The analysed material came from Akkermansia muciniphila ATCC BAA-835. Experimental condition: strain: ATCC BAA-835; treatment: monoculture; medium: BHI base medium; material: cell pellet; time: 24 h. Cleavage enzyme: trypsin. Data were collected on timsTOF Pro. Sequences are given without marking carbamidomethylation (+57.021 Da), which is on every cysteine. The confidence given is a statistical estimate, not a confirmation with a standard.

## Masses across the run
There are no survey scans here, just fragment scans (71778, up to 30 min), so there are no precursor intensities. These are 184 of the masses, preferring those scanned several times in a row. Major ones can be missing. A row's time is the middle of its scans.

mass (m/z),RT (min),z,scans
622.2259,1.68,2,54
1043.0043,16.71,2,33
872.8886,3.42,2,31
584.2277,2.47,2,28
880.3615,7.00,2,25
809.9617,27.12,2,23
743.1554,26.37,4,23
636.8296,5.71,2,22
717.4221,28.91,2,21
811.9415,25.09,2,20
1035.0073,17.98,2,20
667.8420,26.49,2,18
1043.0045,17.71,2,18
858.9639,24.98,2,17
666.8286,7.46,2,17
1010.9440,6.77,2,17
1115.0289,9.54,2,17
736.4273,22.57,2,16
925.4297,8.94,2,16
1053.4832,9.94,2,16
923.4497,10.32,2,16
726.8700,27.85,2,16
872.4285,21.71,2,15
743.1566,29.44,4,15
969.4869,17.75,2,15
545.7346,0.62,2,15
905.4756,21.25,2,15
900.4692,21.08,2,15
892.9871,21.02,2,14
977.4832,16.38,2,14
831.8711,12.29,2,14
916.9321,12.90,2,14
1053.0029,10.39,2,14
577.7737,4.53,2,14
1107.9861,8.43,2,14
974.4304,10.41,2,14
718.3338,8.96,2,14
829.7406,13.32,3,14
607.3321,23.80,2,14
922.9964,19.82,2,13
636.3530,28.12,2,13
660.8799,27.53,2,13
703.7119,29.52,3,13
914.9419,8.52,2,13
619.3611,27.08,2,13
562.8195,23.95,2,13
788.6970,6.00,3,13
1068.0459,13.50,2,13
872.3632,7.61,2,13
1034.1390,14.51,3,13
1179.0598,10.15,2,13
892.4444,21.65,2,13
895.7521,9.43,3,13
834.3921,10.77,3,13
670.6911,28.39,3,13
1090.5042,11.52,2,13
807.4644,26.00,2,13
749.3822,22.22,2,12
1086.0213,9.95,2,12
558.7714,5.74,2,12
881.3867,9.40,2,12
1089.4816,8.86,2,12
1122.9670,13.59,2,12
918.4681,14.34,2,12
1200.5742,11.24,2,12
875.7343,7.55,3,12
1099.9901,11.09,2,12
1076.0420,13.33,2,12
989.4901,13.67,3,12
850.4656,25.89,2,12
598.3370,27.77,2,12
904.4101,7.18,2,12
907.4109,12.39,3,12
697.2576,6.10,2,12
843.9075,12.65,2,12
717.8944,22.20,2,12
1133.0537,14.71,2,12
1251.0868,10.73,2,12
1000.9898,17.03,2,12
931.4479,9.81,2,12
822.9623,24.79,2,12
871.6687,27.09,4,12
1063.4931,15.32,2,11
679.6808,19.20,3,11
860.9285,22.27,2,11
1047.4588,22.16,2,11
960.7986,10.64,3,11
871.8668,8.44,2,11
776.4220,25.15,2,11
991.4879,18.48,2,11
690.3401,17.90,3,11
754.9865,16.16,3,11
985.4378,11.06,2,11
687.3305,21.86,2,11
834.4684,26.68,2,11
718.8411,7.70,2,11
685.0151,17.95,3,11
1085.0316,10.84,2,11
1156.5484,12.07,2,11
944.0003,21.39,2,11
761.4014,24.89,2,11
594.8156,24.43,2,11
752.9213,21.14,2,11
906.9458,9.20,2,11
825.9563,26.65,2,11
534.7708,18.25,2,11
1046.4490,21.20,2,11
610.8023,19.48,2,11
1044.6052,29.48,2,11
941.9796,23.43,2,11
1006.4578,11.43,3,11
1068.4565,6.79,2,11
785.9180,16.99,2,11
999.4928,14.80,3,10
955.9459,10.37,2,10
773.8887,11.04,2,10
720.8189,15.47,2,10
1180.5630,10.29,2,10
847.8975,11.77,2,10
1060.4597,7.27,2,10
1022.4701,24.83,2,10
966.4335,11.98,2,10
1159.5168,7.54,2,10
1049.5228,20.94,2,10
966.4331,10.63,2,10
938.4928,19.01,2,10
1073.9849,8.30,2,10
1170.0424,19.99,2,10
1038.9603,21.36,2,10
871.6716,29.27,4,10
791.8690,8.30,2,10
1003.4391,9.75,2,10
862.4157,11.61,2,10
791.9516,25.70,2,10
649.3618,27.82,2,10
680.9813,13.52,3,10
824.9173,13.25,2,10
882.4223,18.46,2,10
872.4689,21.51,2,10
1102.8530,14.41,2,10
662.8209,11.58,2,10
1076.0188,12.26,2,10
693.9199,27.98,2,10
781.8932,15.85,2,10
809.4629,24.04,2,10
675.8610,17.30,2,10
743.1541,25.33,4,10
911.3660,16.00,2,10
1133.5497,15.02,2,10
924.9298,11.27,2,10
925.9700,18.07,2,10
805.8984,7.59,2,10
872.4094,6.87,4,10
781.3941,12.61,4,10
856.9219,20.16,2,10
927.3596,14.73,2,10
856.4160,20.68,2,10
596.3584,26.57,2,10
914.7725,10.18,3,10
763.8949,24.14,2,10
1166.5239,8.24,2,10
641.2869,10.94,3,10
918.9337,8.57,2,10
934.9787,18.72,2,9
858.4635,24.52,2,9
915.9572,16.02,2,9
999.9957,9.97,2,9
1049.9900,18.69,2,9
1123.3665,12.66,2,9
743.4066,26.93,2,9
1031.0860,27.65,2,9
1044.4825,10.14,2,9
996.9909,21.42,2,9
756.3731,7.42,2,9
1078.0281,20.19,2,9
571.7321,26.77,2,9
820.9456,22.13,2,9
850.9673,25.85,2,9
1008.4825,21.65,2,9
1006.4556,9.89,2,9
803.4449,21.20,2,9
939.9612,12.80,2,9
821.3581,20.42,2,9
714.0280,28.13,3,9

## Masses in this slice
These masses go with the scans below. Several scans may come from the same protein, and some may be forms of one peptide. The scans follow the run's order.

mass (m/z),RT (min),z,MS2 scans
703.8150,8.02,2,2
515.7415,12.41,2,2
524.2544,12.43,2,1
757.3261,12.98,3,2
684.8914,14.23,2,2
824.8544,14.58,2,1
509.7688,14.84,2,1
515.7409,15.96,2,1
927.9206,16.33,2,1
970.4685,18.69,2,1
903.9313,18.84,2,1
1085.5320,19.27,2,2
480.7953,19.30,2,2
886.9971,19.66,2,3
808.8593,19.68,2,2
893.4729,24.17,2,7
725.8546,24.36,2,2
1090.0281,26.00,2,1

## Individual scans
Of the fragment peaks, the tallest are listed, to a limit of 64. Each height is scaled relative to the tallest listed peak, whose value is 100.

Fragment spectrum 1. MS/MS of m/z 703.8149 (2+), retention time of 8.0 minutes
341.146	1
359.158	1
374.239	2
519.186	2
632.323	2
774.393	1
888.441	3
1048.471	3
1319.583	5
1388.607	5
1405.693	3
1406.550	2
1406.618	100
Fragment ions: 374.239: y3+ +INK, 632.323: y5+ +EE, 774.393: y7+ +AA, 888.441: y9+ +GG, 1048.471: y10+ +C, 1319.583: y13+ +PSS, 359.158: b4+, 519.186: b5+ +C, 341.146: b4-H2O+, 1406.618: p+
Assignment: SPSSCGGAAEEINK - 90%

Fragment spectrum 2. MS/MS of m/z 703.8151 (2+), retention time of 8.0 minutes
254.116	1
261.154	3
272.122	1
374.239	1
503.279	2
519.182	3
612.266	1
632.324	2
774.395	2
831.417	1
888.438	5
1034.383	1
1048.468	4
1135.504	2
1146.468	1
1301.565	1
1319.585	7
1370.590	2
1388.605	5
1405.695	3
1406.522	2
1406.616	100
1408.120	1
The same precursor as scan 1 and at about the same time. The peaks in common include scan 1's b5+, y3+, y5+, y7+, y9+, y10+ and y13+.
Fragment ions: 261.154: y2+ +NK, 374.239: y3+ +I, 503.279: y4+ +E, 632.324: y5+ +E, 774.395: y7+ +AA, 831.417: y8+ +G, 888.438: y9+ +G, 1048.468: y10+ +C, 1135.504: y11+ +S, 1319.585: y13+ +PS, 272.122: b3+ +SPS, 519.182: b5+ +SC, 1146.468: b12+, 1301.565: y13-H2O+, 254.116: b3-H2O+, 1406.616: p+
Assignment: SPSSCGGAAEEINK - 99%

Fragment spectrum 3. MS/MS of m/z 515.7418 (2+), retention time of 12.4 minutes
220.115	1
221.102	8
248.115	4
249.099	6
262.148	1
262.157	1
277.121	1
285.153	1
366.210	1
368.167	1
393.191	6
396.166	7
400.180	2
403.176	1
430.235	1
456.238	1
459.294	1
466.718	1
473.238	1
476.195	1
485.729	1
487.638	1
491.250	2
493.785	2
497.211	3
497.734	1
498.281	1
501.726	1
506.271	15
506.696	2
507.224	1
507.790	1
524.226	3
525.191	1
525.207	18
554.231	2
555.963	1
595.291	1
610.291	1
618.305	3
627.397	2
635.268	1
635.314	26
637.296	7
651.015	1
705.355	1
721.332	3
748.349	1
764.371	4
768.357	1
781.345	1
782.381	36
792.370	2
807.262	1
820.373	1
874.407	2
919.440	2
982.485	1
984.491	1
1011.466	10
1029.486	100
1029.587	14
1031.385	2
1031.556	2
Fragment ions: 262.148: y2+ +SR, 393.191: y3+ +M, 506.271: y4+ +L, 635.314: y5+ +E, 782.381: y6+ +F, 919.440: y7+ +H, 249.099: b2+ +[-17.0265]-QH, 396.166: b3+ +F, 525.207: b4+ +E, 764.371: y6-H2O+, 221.102: a2+, 368.167: a3+, 497.211: a4+, 507.224: p-NH3++
Assignment: [-17.0265]-QHFELMSR - 99%

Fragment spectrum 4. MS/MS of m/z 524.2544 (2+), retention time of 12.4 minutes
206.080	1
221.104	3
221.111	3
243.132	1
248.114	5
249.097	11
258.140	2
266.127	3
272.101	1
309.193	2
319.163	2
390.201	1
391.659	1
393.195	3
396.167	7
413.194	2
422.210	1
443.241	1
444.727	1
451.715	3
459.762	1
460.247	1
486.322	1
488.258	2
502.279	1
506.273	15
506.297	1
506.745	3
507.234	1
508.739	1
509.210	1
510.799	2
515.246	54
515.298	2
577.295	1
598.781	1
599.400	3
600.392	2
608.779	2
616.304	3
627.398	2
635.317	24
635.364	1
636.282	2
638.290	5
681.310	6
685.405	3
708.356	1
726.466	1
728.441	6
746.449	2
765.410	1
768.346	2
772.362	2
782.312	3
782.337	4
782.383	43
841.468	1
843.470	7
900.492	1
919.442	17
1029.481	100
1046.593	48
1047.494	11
Against scan 3, this peptide measures about 17.03 Da heavier. Recurring here: that scan's y3+, y4+, y5+, y6+ and y7+. Moved by the same mass: scan 3's b2+ to 266.127, b3+ to 413.194.
Fragment ions: 393.195: y3+ +MSR, 506.273: y4+ +L, 635.317: y5+ +E, 782.383: y6+ +F, 919.442: y7+ +H, 266.127: b2+ +QH, 413.194: b3+ +F, 488.258: y4-H2O+, 451.715: y7-NH3++, 248.114: b2-H2O+, 249.097: b2-NH3+, 396.167: b3-NH3+, 638.290: b5-NH3+, 319.163: b5-H2O++, 768.346: b6-H2O+, 515.246: p-H2O++, 243.132: EL internal, 390.201: FEL internal
Assignment: QHFELMSR - 99%

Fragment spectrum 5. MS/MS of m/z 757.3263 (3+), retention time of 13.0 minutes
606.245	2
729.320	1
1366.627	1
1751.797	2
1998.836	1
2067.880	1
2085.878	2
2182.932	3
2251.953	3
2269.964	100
Relative to scan 2, the neutral mass is about 863.34 Da heavier. Shifted by that mass: scan 2's y4+ to 1366.627 (y11+ here), y9+ to 1751.797 (y16+ here), y11+ to 1998.836 (y18+ here), y13+ to 2182.932 (y20+ here).
Fragment ions: 606.245: y5+, 1366.627: y11+, 1751.797: y16+, 1998.836: y18+ +SC, 2085.878: y19+ +S, 2182.932: y20+ +P, 2067.880: y19-H2O+, 2269.964: p+
Assignment: SPSSCGGAAEEINKEFPDSCK - 90%

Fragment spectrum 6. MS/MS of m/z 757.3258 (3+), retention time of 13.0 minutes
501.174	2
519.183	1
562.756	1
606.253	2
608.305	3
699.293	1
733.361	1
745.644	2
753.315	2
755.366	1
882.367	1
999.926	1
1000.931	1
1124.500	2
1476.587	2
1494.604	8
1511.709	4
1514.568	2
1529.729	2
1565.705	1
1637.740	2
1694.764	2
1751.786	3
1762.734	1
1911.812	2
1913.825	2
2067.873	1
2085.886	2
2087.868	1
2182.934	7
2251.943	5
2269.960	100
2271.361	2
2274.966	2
The same precursor as scan 5 and at about the same time. The peaks in common include that scan's y5+, y16+, y19+ and y20+.
Fragment ions: 606.253: y5+, 753.315: y6+ +F, 882.367: y7+ +E, 1124.500: y9+ +NK, 562.756: y9++, 1637.740: y14+, 1694.764: y15+ +G, 1751.786: y16+ +G, 1911.812: y17+ +C, 999.926: y18++ +S, 2085.886: y19+ +S, 2182.934: y20+ +P, 519.183: b5+, 2067.873: y19-H2O+, 501.174: b5-H2O+, 2269.960: p+
Assignment: SPSSCGGAAEEINKEFPDSCK - 99%

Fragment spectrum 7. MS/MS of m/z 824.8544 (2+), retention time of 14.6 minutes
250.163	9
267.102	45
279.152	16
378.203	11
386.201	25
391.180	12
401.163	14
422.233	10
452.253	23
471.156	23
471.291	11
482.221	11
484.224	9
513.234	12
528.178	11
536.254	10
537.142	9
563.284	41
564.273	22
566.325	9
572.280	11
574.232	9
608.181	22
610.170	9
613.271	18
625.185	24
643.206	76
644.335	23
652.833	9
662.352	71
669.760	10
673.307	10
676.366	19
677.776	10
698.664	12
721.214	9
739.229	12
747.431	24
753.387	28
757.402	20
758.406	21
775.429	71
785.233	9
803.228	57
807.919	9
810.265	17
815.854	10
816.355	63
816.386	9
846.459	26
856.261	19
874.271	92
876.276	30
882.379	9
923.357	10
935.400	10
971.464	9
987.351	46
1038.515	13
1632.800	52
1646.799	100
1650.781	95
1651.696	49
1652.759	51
Fragment ions: 267.102: y2+ +TM[+15.9949], 471.156: y4+ +GM[+15.9949], 528.178: y5+ +G, 643.206: y6+ +D, 803.228: y7+ +C, 874.271: y8+ +A, 987.351: y9+ +I, 378.203: b3+ +YIT, 563.284: b5+ +GQ, 662.352: b6+ +V, 775.429: b7+ +I, 846.459: b8+ +A, 625.185: y6-H2O+, 785.233: y7-H2O+, 856.261: y8-H2O+, 923.357: y9-CH4SO+, 644.335: b6-H2O+, 758.406: b7-NH3+, 815.854: p-H2O++, 816.355: p-NH3++, 386.201: TGQV internal
Assignment: YITGQVIACDGGM[+15.9949]TM[+15.9949] - 99%

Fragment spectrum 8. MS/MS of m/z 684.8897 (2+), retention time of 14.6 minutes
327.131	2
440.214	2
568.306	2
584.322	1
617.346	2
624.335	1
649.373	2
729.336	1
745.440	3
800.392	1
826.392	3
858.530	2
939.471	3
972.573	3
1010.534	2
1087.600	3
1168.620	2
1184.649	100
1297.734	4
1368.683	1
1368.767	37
Fragment ions: 617.346: y5+, 745.440: y6+ +K, 858.530: y7+ +L, 972.573: y8+ +N, 1087.600: y9+ +D, 1184.649: y10+ +P, 1297.734: y11+ +I, 649.373: y11++, 624.335: b6+, 584.322: y10-NH3++, 1368.767: p+, 327.131: PDN internal, 440.214: IPDN internal, 568.306: PDNLK internal
Assignment: AIPDNLKEEIVK - 99%

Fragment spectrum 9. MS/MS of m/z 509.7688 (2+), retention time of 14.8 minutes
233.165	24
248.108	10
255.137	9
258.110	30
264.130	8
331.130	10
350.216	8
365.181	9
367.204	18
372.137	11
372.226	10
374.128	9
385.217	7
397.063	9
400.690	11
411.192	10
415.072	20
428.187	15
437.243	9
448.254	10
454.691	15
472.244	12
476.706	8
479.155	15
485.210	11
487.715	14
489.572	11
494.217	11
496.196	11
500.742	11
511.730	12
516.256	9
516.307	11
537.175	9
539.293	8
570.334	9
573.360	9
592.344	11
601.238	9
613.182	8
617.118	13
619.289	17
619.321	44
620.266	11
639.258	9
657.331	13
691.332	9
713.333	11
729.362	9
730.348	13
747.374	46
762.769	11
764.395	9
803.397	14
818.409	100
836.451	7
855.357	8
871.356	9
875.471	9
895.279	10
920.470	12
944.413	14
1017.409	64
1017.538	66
Fragment ions: 619.321: y5+, 818.409: y7+ +AQ, 747.374: b7+, 365.181: y6-H2O++, 729.362: b7-H2O+, 730.348: b7-NH3+
Assignment: SLAQEFAPR - 90%

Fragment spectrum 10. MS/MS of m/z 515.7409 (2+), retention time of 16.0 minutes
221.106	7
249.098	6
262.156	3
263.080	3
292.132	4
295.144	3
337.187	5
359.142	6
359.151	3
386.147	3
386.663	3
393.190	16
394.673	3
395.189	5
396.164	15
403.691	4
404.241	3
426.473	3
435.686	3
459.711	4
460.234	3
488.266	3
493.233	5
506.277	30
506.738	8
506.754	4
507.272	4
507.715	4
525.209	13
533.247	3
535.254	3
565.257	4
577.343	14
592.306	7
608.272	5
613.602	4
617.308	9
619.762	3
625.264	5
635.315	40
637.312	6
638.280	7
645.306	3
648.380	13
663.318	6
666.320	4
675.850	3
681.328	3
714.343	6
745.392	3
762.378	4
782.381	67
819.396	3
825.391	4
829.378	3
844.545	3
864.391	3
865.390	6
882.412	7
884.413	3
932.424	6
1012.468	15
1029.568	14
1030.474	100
The same precursor as scan 3, but 4 min later. Recurring here: that scan's b2+, b3+, b4+, y2+, y3+, y4+, y5+ and y6+.
Fragment ions: 262.156: y2+ +SR, 393.190: y3+ +M, 506.277: y4+ +L, 635.315: y5+ +E, 782.381: y6+ +F, 460.234: y7++ +H, 249.098: b2+ +[-17.0265]-QH, 396.164: b3+ +F, 525.209: b4+ +E, 488.266: y4-H2O+, 617.308: y5-H2O+, 221.106: a2+, 506.738: p-H2O++, 1030.474: p+
Assignment: [-17.0265]-QHFELMSR - 99%

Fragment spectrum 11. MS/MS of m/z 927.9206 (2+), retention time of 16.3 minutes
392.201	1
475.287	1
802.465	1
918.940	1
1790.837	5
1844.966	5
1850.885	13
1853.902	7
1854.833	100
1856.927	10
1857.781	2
Fragment ions: 475.287: y4+, 802.465: y7+ +VLD, 1854.833: p+
Assignment: M[+15.9949]KEEDW[+31.9898]DAVLDTNLK - 35%

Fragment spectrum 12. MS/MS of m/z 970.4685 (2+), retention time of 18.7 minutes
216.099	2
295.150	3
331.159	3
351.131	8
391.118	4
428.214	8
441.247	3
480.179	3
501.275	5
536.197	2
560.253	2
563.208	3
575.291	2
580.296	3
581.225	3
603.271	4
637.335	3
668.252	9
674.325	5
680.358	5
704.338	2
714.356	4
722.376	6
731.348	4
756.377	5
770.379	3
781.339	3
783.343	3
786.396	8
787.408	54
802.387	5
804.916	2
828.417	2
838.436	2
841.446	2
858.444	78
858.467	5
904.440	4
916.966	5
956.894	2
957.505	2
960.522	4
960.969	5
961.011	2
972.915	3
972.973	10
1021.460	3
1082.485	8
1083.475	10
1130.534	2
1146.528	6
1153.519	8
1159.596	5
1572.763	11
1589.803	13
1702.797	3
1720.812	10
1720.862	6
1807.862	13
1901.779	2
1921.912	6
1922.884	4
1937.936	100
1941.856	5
Fragment ions: 351.131: y3+ +MSN, 480.179: y4+ +E, 581.225: y5+ +T, 668.252: y6+ +S, 781.339: y7+ +I, 1082.485: y10+ +PGF, 1153.519: y11+ +A, 674.325: b6+, 787.408: b7+ +I, 858.444: b8+ +A, 1159.596: b11+ +PGF, 580.296: b11++, 680.358: b13++ +IS, 1589.803: b15+ +TE, 1720.862: b16+ +M, 1807.862: b17+ +S, 904.440: b17++, 563.208: y5-H2O+, 770.379: b7-NH3+, 722.376: b14-NH3++, 1572.763: b15-NH3+, 786.396: b15-H2O++, 1702.797: b16-H2O+
Assignment: KVTCNAIAPGFISTEMSN - 99%

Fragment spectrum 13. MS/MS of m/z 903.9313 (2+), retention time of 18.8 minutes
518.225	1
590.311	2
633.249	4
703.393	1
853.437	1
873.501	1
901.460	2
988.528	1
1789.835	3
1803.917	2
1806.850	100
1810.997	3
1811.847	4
Fragment ions: 590.311: y5+, 703.393: y6+ +L, 873.501: y8+ +AV, 988.528: y9+ +D, 518.225: b4+, 633.249: b5+ +D, 1806.850: p+
Assignment: MKEEDWDAVLDTNLK - 90%

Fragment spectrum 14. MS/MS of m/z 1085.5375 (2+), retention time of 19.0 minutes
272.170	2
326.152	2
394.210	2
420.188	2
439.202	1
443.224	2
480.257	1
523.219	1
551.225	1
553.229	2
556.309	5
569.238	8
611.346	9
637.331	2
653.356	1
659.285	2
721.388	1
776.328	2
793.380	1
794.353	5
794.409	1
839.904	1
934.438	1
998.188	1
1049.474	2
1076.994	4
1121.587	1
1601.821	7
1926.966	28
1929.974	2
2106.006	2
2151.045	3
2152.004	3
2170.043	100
Fragment ions: 272.170: y2+ +PR, 611.346: y5+ +PEL, 1121.587: y10+, 1601.821: y16+, 1926.966: y19+ +PPM, 569.238: b5+, 794.353: b8+ +PGA, 1049.474: b11+ +PAS, 420.188: b4-H2O+, 551.225: b5-H2O+, 776.328: b8-H2O+, 2170.043: p+, 326.152: PPM internal, 394.210: PGAPA internal
Assignment: ENPPMPGAPASPADNLPELPR - 90%

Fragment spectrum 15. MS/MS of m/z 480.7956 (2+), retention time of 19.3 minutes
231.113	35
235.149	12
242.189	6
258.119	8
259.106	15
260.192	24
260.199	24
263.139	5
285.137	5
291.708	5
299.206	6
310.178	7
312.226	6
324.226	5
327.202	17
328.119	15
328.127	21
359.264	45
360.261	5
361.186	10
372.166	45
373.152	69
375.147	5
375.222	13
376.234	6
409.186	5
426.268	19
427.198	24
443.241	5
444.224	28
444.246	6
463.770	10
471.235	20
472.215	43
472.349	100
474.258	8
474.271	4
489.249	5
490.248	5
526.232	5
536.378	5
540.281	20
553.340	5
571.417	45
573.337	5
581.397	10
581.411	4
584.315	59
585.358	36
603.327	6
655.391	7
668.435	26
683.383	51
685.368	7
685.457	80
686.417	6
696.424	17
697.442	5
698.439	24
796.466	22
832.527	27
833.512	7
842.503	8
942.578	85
Fragment ions: 260.199: y2+ +IK, 359.264: y3+ +V, 472.349: y4+ +L, 571.417: y5+ +V, 685.457: y6+ +N, 832.527: y7+ +F, 489.249: b4+, 668.435: y6-NH3+, 259.106: b2-NH3+, 372.166: b3-H2O+, 373.152: b3-NH3+, 471.235: b4-H2O+, 472.215: b4-NH3+, 584.315: b5-H2O+, 683.383: b6-H2O+, 796.466: b7-H2O+, 312.226: VLV internal, 327.202: NVL internal, 361.186: FNV internal, 426.268: NVLV internal, 474.271: FNVL internal
Assignment: QFNVLVIK - 99%

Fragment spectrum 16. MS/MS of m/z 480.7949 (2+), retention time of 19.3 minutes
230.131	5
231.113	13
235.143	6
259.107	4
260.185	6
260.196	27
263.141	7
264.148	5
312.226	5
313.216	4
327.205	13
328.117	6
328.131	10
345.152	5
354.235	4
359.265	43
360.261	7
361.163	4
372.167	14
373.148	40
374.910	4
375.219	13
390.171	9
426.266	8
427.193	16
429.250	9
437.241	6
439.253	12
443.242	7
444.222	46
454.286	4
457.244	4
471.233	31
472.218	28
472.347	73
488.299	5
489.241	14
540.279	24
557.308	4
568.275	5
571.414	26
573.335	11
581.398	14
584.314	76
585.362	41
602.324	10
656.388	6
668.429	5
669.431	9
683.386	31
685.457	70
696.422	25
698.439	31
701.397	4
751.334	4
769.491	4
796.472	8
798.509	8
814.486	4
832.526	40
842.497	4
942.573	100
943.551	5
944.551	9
The same precursor as scan 15 and at about the same time. Recurring here: that scan's b4+, y2+, y3+, y4+, y5+, y6+ and y7+.
Fragment ions: 260.196: y2+ +IK, 359.265: y3+ +V, 472.347: y4+ +L, 571.414: y5+ +V, 685.457: y6+ +N, 832.526: y7+ +F, 390.171: b3+ +QFN, 489.241: b4+ +V, 602.324: b5+ +L, 701.397: b6+ +V, 814.486: b7+ +I, 668.429: y6-NH3+, 259.107: b2-NH3+, 372.167: b3-H2O+, 373.148: b3-NH3+, 471.233: b4-H2O+, 472.218: b4-NH3+, 584.314: b5-H2O+, 683.386: b6-H2O+, 796.472: b7-H2O+, 312.226: VLV internal, 426.266: NVLV internal
Assignment: QFNVLVIK - 99%

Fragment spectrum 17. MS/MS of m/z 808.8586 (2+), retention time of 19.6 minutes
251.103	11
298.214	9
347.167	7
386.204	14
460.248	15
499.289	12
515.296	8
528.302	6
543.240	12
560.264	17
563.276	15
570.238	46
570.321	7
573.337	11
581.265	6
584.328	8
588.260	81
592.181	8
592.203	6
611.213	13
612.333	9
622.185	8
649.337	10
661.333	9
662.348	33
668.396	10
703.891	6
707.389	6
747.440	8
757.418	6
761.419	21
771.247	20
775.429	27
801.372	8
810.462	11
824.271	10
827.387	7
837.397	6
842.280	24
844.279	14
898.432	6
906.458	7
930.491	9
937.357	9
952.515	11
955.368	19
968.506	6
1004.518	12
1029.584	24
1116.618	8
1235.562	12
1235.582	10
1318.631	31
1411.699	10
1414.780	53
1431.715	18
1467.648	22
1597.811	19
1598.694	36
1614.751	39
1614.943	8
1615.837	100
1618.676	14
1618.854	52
Against scan 7, the neutral mass is about 31.99 Da lighter. Recurring here: that scan's b5+, b6+ and b7+. Moved by the same mass: scan 7's y6+ to 611.213, y7+ to 771.247, y8+ to 842.280, y9+ to 955.368.
Fragment ions: 251.103: y2+ +TM, 611.213: y6+, 771.247: y7+ +C, 842.280: y8+ +A, 955.368: y9+ +I, 563.276: b5+, 662.348: b6+ +V, 775.429: b7+ +I, 1235.582: b12+, 1467.648: b14+ +MT, 824.271: y8-H2O+, 937.357: y9-H2O+, 757.418: b7-H2O+, 747.440: a7+
Assignment: YITGQVIACDGGMTM - 99%
Probable second peptide in the scan: SGTENVPGIIGFGAAAR/2 at m/z 808.92, with 588.260: b6+, 649.337: y7+, 968.506: b10+, 1029.584: y11+

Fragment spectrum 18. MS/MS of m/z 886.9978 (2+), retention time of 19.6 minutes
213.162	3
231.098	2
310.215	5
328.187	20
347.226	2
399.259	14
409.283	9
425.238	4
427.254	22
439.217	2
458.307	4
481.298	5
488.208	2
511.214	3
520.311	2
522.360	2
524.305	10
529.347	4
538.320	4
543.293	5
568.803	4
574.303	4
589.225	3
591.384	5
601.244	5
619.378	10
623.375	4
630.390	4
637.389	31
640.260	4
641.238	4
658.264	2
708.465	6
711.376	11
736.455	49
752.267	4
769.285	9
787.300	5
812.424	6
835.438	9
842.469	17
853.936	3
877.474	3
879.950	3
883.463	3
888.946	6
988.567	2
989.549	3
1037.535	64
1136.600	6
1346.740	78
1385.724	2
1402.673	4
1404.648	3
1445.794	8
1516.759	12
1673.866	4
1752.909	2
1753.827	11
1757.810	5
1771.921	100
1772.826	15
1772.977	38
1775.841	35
Fragment ions: 543.293: y5+, 711.376: y7+ +PA, 812.424: y8+ +T, 883.463: y9+ +A, 1037.535: y11+ +PG, 1136.600: y12+ +V, 568.803: y12++, 1346.740: y14+ +PL, 1445.794: y15+ +V, 213.162: b2+ +VL, 328.187: b3+ +D, 427.254: b4+ +V, 524.305: b5+ +P, 637.389: b6+ +L, 736.455: b7+ +V, 619.378: b6-H2O+, 399.259: a4+, 708.465: a7+, 1772.977: p+, 409.283: VPLV internal, 425.238: LDVP internal
Assignment: VLDVPLVPGATPAPQGNK - 99%

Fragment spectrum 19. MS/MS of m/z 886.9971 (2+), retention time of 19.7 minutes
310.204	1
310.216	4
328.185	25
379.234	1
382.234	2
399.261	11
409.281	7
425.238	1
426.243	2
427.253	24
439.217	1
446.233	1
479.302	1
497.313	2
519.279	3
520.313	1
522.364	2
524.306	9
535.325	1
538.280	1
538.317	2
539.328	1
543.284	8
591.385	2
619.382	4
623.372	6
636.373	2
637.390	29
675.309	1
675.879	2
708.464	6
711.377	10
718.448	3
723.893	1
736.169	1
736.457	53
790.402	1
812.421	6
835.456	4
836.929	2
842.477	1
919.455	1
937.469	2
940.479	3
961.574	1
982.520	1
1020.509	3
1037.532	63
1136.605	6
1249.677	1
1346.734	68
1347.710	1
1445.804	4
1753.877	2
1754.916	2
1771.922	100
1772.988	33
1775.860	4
The same precursor as scan 18 and at about the same time. Shared peaks include that scan's b7+, y5+, y7+, y8+, y11+, y12+, y14+ and y15+.
Fragment ions: 446.233: y4+, 543.284: y5+ +P, 711.377: y7+ +PA, 812.421: y8+ +T, 940.479: y10+ +GA, 1037.532: y11+ +P, 1136.605: y12+ +V, 1249.677: y13+ +L, 1346.734: y14+ +P, 1445.804: y15+ +V, 328.185: b3+ +VLD, 427.253: b4+ +V, 524.306: b5+ +P, 637.390: b6+ +L, 736.457: b7+ +V, 961.574: b10+ +PGA, 1020.509: y11-NH3+, 619.382: b6-H2O+, 718.448: b7-H2O+, 399.261: a4+, 708.464: a7+, 1772.988: p+, 409.281: VPLV internal, 425.238: LDVP internal, 535.325: PLVPGA internal
Assignment: VLDVPLVPGATPAPQGNK - 99%
Probable second peptide in the scan: VKEGQTFFPLSVEYK/2 at m/z 886.47, with 439.217: y3+, 790.402: b7+, 835.456: y7+, 937.469: b8+, 982.520: y8+

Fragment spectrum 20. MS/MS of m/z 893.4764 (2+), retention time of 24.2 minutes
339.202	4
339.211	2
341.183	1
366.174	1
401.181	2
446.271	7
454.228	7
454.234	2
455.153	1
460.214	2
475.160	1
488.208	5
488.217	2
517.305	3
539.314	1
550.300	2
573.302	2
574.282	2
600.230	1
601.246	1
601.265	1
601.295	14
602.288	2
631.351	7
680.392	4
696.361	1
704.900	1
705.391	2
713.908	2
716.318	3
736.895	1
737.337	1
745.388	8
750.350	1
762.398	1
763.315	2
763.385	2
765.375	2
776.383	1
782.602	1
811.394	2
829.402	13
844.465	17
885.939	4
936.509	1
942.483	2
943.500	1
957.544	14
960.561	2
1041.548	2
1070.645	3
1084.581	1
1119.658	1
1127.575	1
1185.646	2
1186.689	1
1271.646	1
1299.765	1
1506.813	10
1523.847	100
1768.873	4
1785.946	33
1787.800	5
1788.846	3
Fragment ions: 446.271: y4+, 517.305: y5+ +A, 631.351: y6+ +N, 745.388: y7+ +N, 844.465: y8+ +V, 957.544: y9+ +L, 1070.645: y10+ +I, 1185.646: y11+ +D, 713.908: y13++ +QI, 1523.847: y14+ +P, 488.217: b4+, 601.295: b5+ +I, 716.318: b6+ +D, 829.402: b7+ +I, 942.483: b8+ +L, 1041.548: b9+ +V, 704.900: y13-H2O++, 705.391: y13-NH3++, 1506.813: y14-NH3+, 811.394: b7-H2O+, 460.214: a4+, 573.302: a5+, 1785.946: p+, 339.202: PQI internal, 454.228: PQID internal, 680.392: PQIDIL internal
Assignment: DFPQIDILVNNAGITR - 99%

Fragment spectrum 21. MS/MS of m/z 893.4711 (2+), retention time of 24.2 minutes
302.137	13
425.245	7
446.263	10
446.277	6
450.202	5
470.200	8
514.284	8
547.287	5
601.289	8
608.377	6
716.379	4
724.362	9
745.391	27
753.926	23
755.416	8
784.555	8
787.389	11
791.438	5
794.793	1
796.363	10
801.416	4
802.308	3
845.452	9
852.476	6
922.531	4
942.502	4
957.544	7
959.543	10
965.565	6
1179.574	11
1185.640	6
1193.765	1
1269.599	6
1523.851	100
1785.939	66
Same precursor as scan 20 and at about the same time. The peaks in common include that scan's b5+, b8+, y4+, y7+, y9+, y11+ and y14+.
Fragment ions: 446.277: y4+, 745.391: y7+ +NNA, 957.544: y9+ +LV, 1185.640: y11+ +DI, 1523.851: y14+ +PQI, 601.289: b5+, 942.502: b8+ +DIL, 753.926: y14-NH3++, 470.200: b4-H2O+, 1785.939: p+
Assignment: DFPQIDILVNNAGITR - 90%

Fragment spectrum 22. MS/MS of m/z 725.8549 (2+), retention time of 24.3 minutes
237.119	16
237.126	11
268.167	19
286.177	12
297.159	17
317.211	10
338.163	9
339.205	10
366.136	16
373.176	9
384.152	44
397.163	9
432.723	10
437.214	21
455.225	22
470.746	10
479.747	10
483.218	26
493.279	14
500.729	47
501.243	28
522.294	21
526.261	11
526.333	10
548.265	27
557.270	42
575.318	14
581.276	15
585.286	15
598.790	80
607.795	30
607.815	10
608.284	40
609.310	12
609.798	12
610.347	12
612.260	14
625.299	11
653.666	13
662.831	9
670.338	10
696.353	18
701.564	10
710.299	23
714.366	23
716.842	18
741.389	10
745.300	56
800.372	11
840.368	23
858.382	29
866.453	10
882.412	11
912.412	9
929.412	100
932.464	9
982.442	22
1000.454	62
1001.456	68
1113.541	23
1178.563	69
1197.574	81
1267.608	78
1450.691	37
Fragment ions: 237.126: y2+ +AF, 522.294: y5+ +ALT, 745.300: b7+, 858.382: b8+ +I, 929.412: b9+ +A, 1000.454: b10+ +A, 1113.541: b11+ +L, 575.318: y6-H2O+, 932.464: y9-H2O+, 384.152: b4-H2O+, 483.218: b5-H2O+, 612.260: b6-H2O+, 840.368: b8-H2O+, 912.412: b9-NH3+, 982.442: b10-H2O+, 1197.574: b12-NH3+, 1267.608: b13-H2O+, 716.842: p-H2O++, 268.167: ALT-H2O internal, 286.177: ALT internal, 1001.456: b10+ iso1
Assignment: EQGSVEDIAALTAF - 90%

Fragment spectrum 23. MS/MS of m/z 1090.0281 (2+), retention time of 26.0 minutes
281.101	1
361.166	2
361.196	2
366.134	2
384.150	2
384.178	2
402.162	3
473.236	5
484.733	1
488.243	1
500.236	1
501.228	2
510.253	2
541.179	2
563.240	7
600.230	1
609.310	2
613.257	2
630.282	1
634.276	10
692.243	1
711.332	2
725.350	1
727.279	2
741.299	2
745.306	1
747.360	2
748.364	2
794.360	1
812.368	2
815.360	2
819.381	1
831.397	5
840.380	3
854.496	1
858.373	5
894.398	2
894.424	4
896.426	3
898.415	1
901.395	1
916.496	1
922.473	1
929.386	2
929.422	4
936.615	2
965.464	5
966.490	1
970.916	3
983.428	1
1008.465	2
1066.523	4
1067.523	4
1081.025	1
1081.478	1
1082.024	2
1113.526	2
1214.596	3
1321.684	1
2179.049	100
Against scan 22, the neutral mass is about 728.35 Da heavier. Shared peaks include that scan's b7+, b8+, b9+ and b11+. Moved by the same mass: scan 22's y2+ to 965.464 (y9+ here).
Fragment ions: 563.240: y5+, 634.276: y6+ +A, 747.360: y7+ +L, 894.424: y8+ +F, 965.464: y9+ +A, 1066.523: y10+ +T, 1321.684: y13+ +AAL, 402.162: b4+, 501.228: b5+ +V, 630.282: b6+ +E, 745.306: b7+ +D, 858.373: b8+ +I, 929.422: b9+ +A, 1113.526: b11+ +AL, 1214.596: b12+ +T, 831.397: y16-NH3++, 384.150: b4-H2O+, 613.257: b6-NH3+, 727.279: b7-H2O+, 840.380: b8-H2O+, 983.428: b10-NH3+, 473.236: a5+, 1081.025: p-H2O++, 2179.049: p+, 1067.523: y10+ iso1
Assignment: EQGSVEDIAALTAFLASDDAR - 99%

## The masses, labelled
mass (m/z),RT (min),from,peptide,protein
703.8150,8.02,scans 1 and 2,SPSSCGGAAEEINK,3-oxoacyl-[acyl-carrier-protein] reductase (B2UQT7)
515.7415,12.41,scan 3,[-17.0265]-QHFELMSR,D-ribose pyranase (B2UPT8)
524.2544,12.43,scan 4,QHFELMSR,D-ribose pyranase (B2UPT8)
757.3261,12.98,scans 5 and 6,SPSSCGGAAEEINKEFPDSCK,3-oxoacyl-[acyl-carrier-protein] reductase (B2UQT7)
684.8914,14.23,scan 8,AIPDNLKEEIVK,3-oxoacyl-[acyl-carrier-protein] reductase (B2UQT7)
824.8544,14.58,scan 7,YITGQVIACDGGM[+15.9949]TM[+15.9949],3-oxoacyl-[acyl-carrier-protein] reductase (B2UQT7)
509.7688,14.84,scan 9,SLAQEFAPR,3-oxoacyl-[acyl-carrier-protein] reductase (B2UQT7)
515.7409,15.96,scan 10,[-17.0265]-QHFELMSR,D-ribose pyranase (B2UPT8)
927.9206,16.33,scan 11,M[+15.9949]KEEDW[+31.9898]DAVLDTNLK (only a guess),"3-oxoacyl-[acyl-carrier-protein] reductase (B2UQT7), if the peptide is right"
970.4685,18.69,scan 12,KVTCNAIAPGFISTEMSN,3-oxoacyl-[acyl-carrier-protein] reductase (B2UQT7)
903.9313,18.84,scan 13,MKEEDWDAVLDTNLK,3-oxoacyl-[acyl-carrier-protein] reductase (B2UQT7)
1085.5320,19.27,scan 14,ENPPMPGAPASPADNLPELPR,D-ribose pyranase (B2UPT8)
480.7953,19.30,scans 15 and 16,QFNVLVIK,D-ribose pyranase (B2UPT8)
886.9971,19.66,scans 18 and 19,VLDVPLVPGATPAPQGNK,D-ribose pyranase (B2UPT8)
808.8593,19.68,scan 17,YITGQVIACDGGMTM,3-oxoacyl-[acyl-carrier-protein] reductase (B2UQT7)
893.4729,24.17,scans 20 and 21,DFPQIDILVNNAGITR,3-oxoacyl-[acyl-carrier-protein] reductase (B2UQT7)
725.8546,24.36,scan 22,EQGSVEDIAALTAF,3-oxoacyl-[acyl-carrier-protein] reductase (B2UQT7)
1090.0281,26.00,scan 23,EQGSVEDIAALTAFLASDDAR,3-oxoacyl-[acyl-carrier-protein] reductase (B2UQT7)

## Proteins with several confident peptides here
- Scans 1, 2, 5, 6, 7, 8, 9, 12, 13, 17, 20, 21, 22 and 23: 10 peptides of 3-oxoacyl-[acyl-carrier-protein] reductase (Amuc_0994, B2UQT7). These scans cover residues 39-59, 81-96, 103-117, 169-207 and 213-248 of its 248 residues. Scan 11 may belong here too.
- Scans 3, 4, 10, 14, 15, 16, 18 and 19: 4 peptides of D-ribose pyranase (Amuc_2159, B2UPT8). These scans cover residues 121-128, 140-147 and 193-231 of its 266 residues.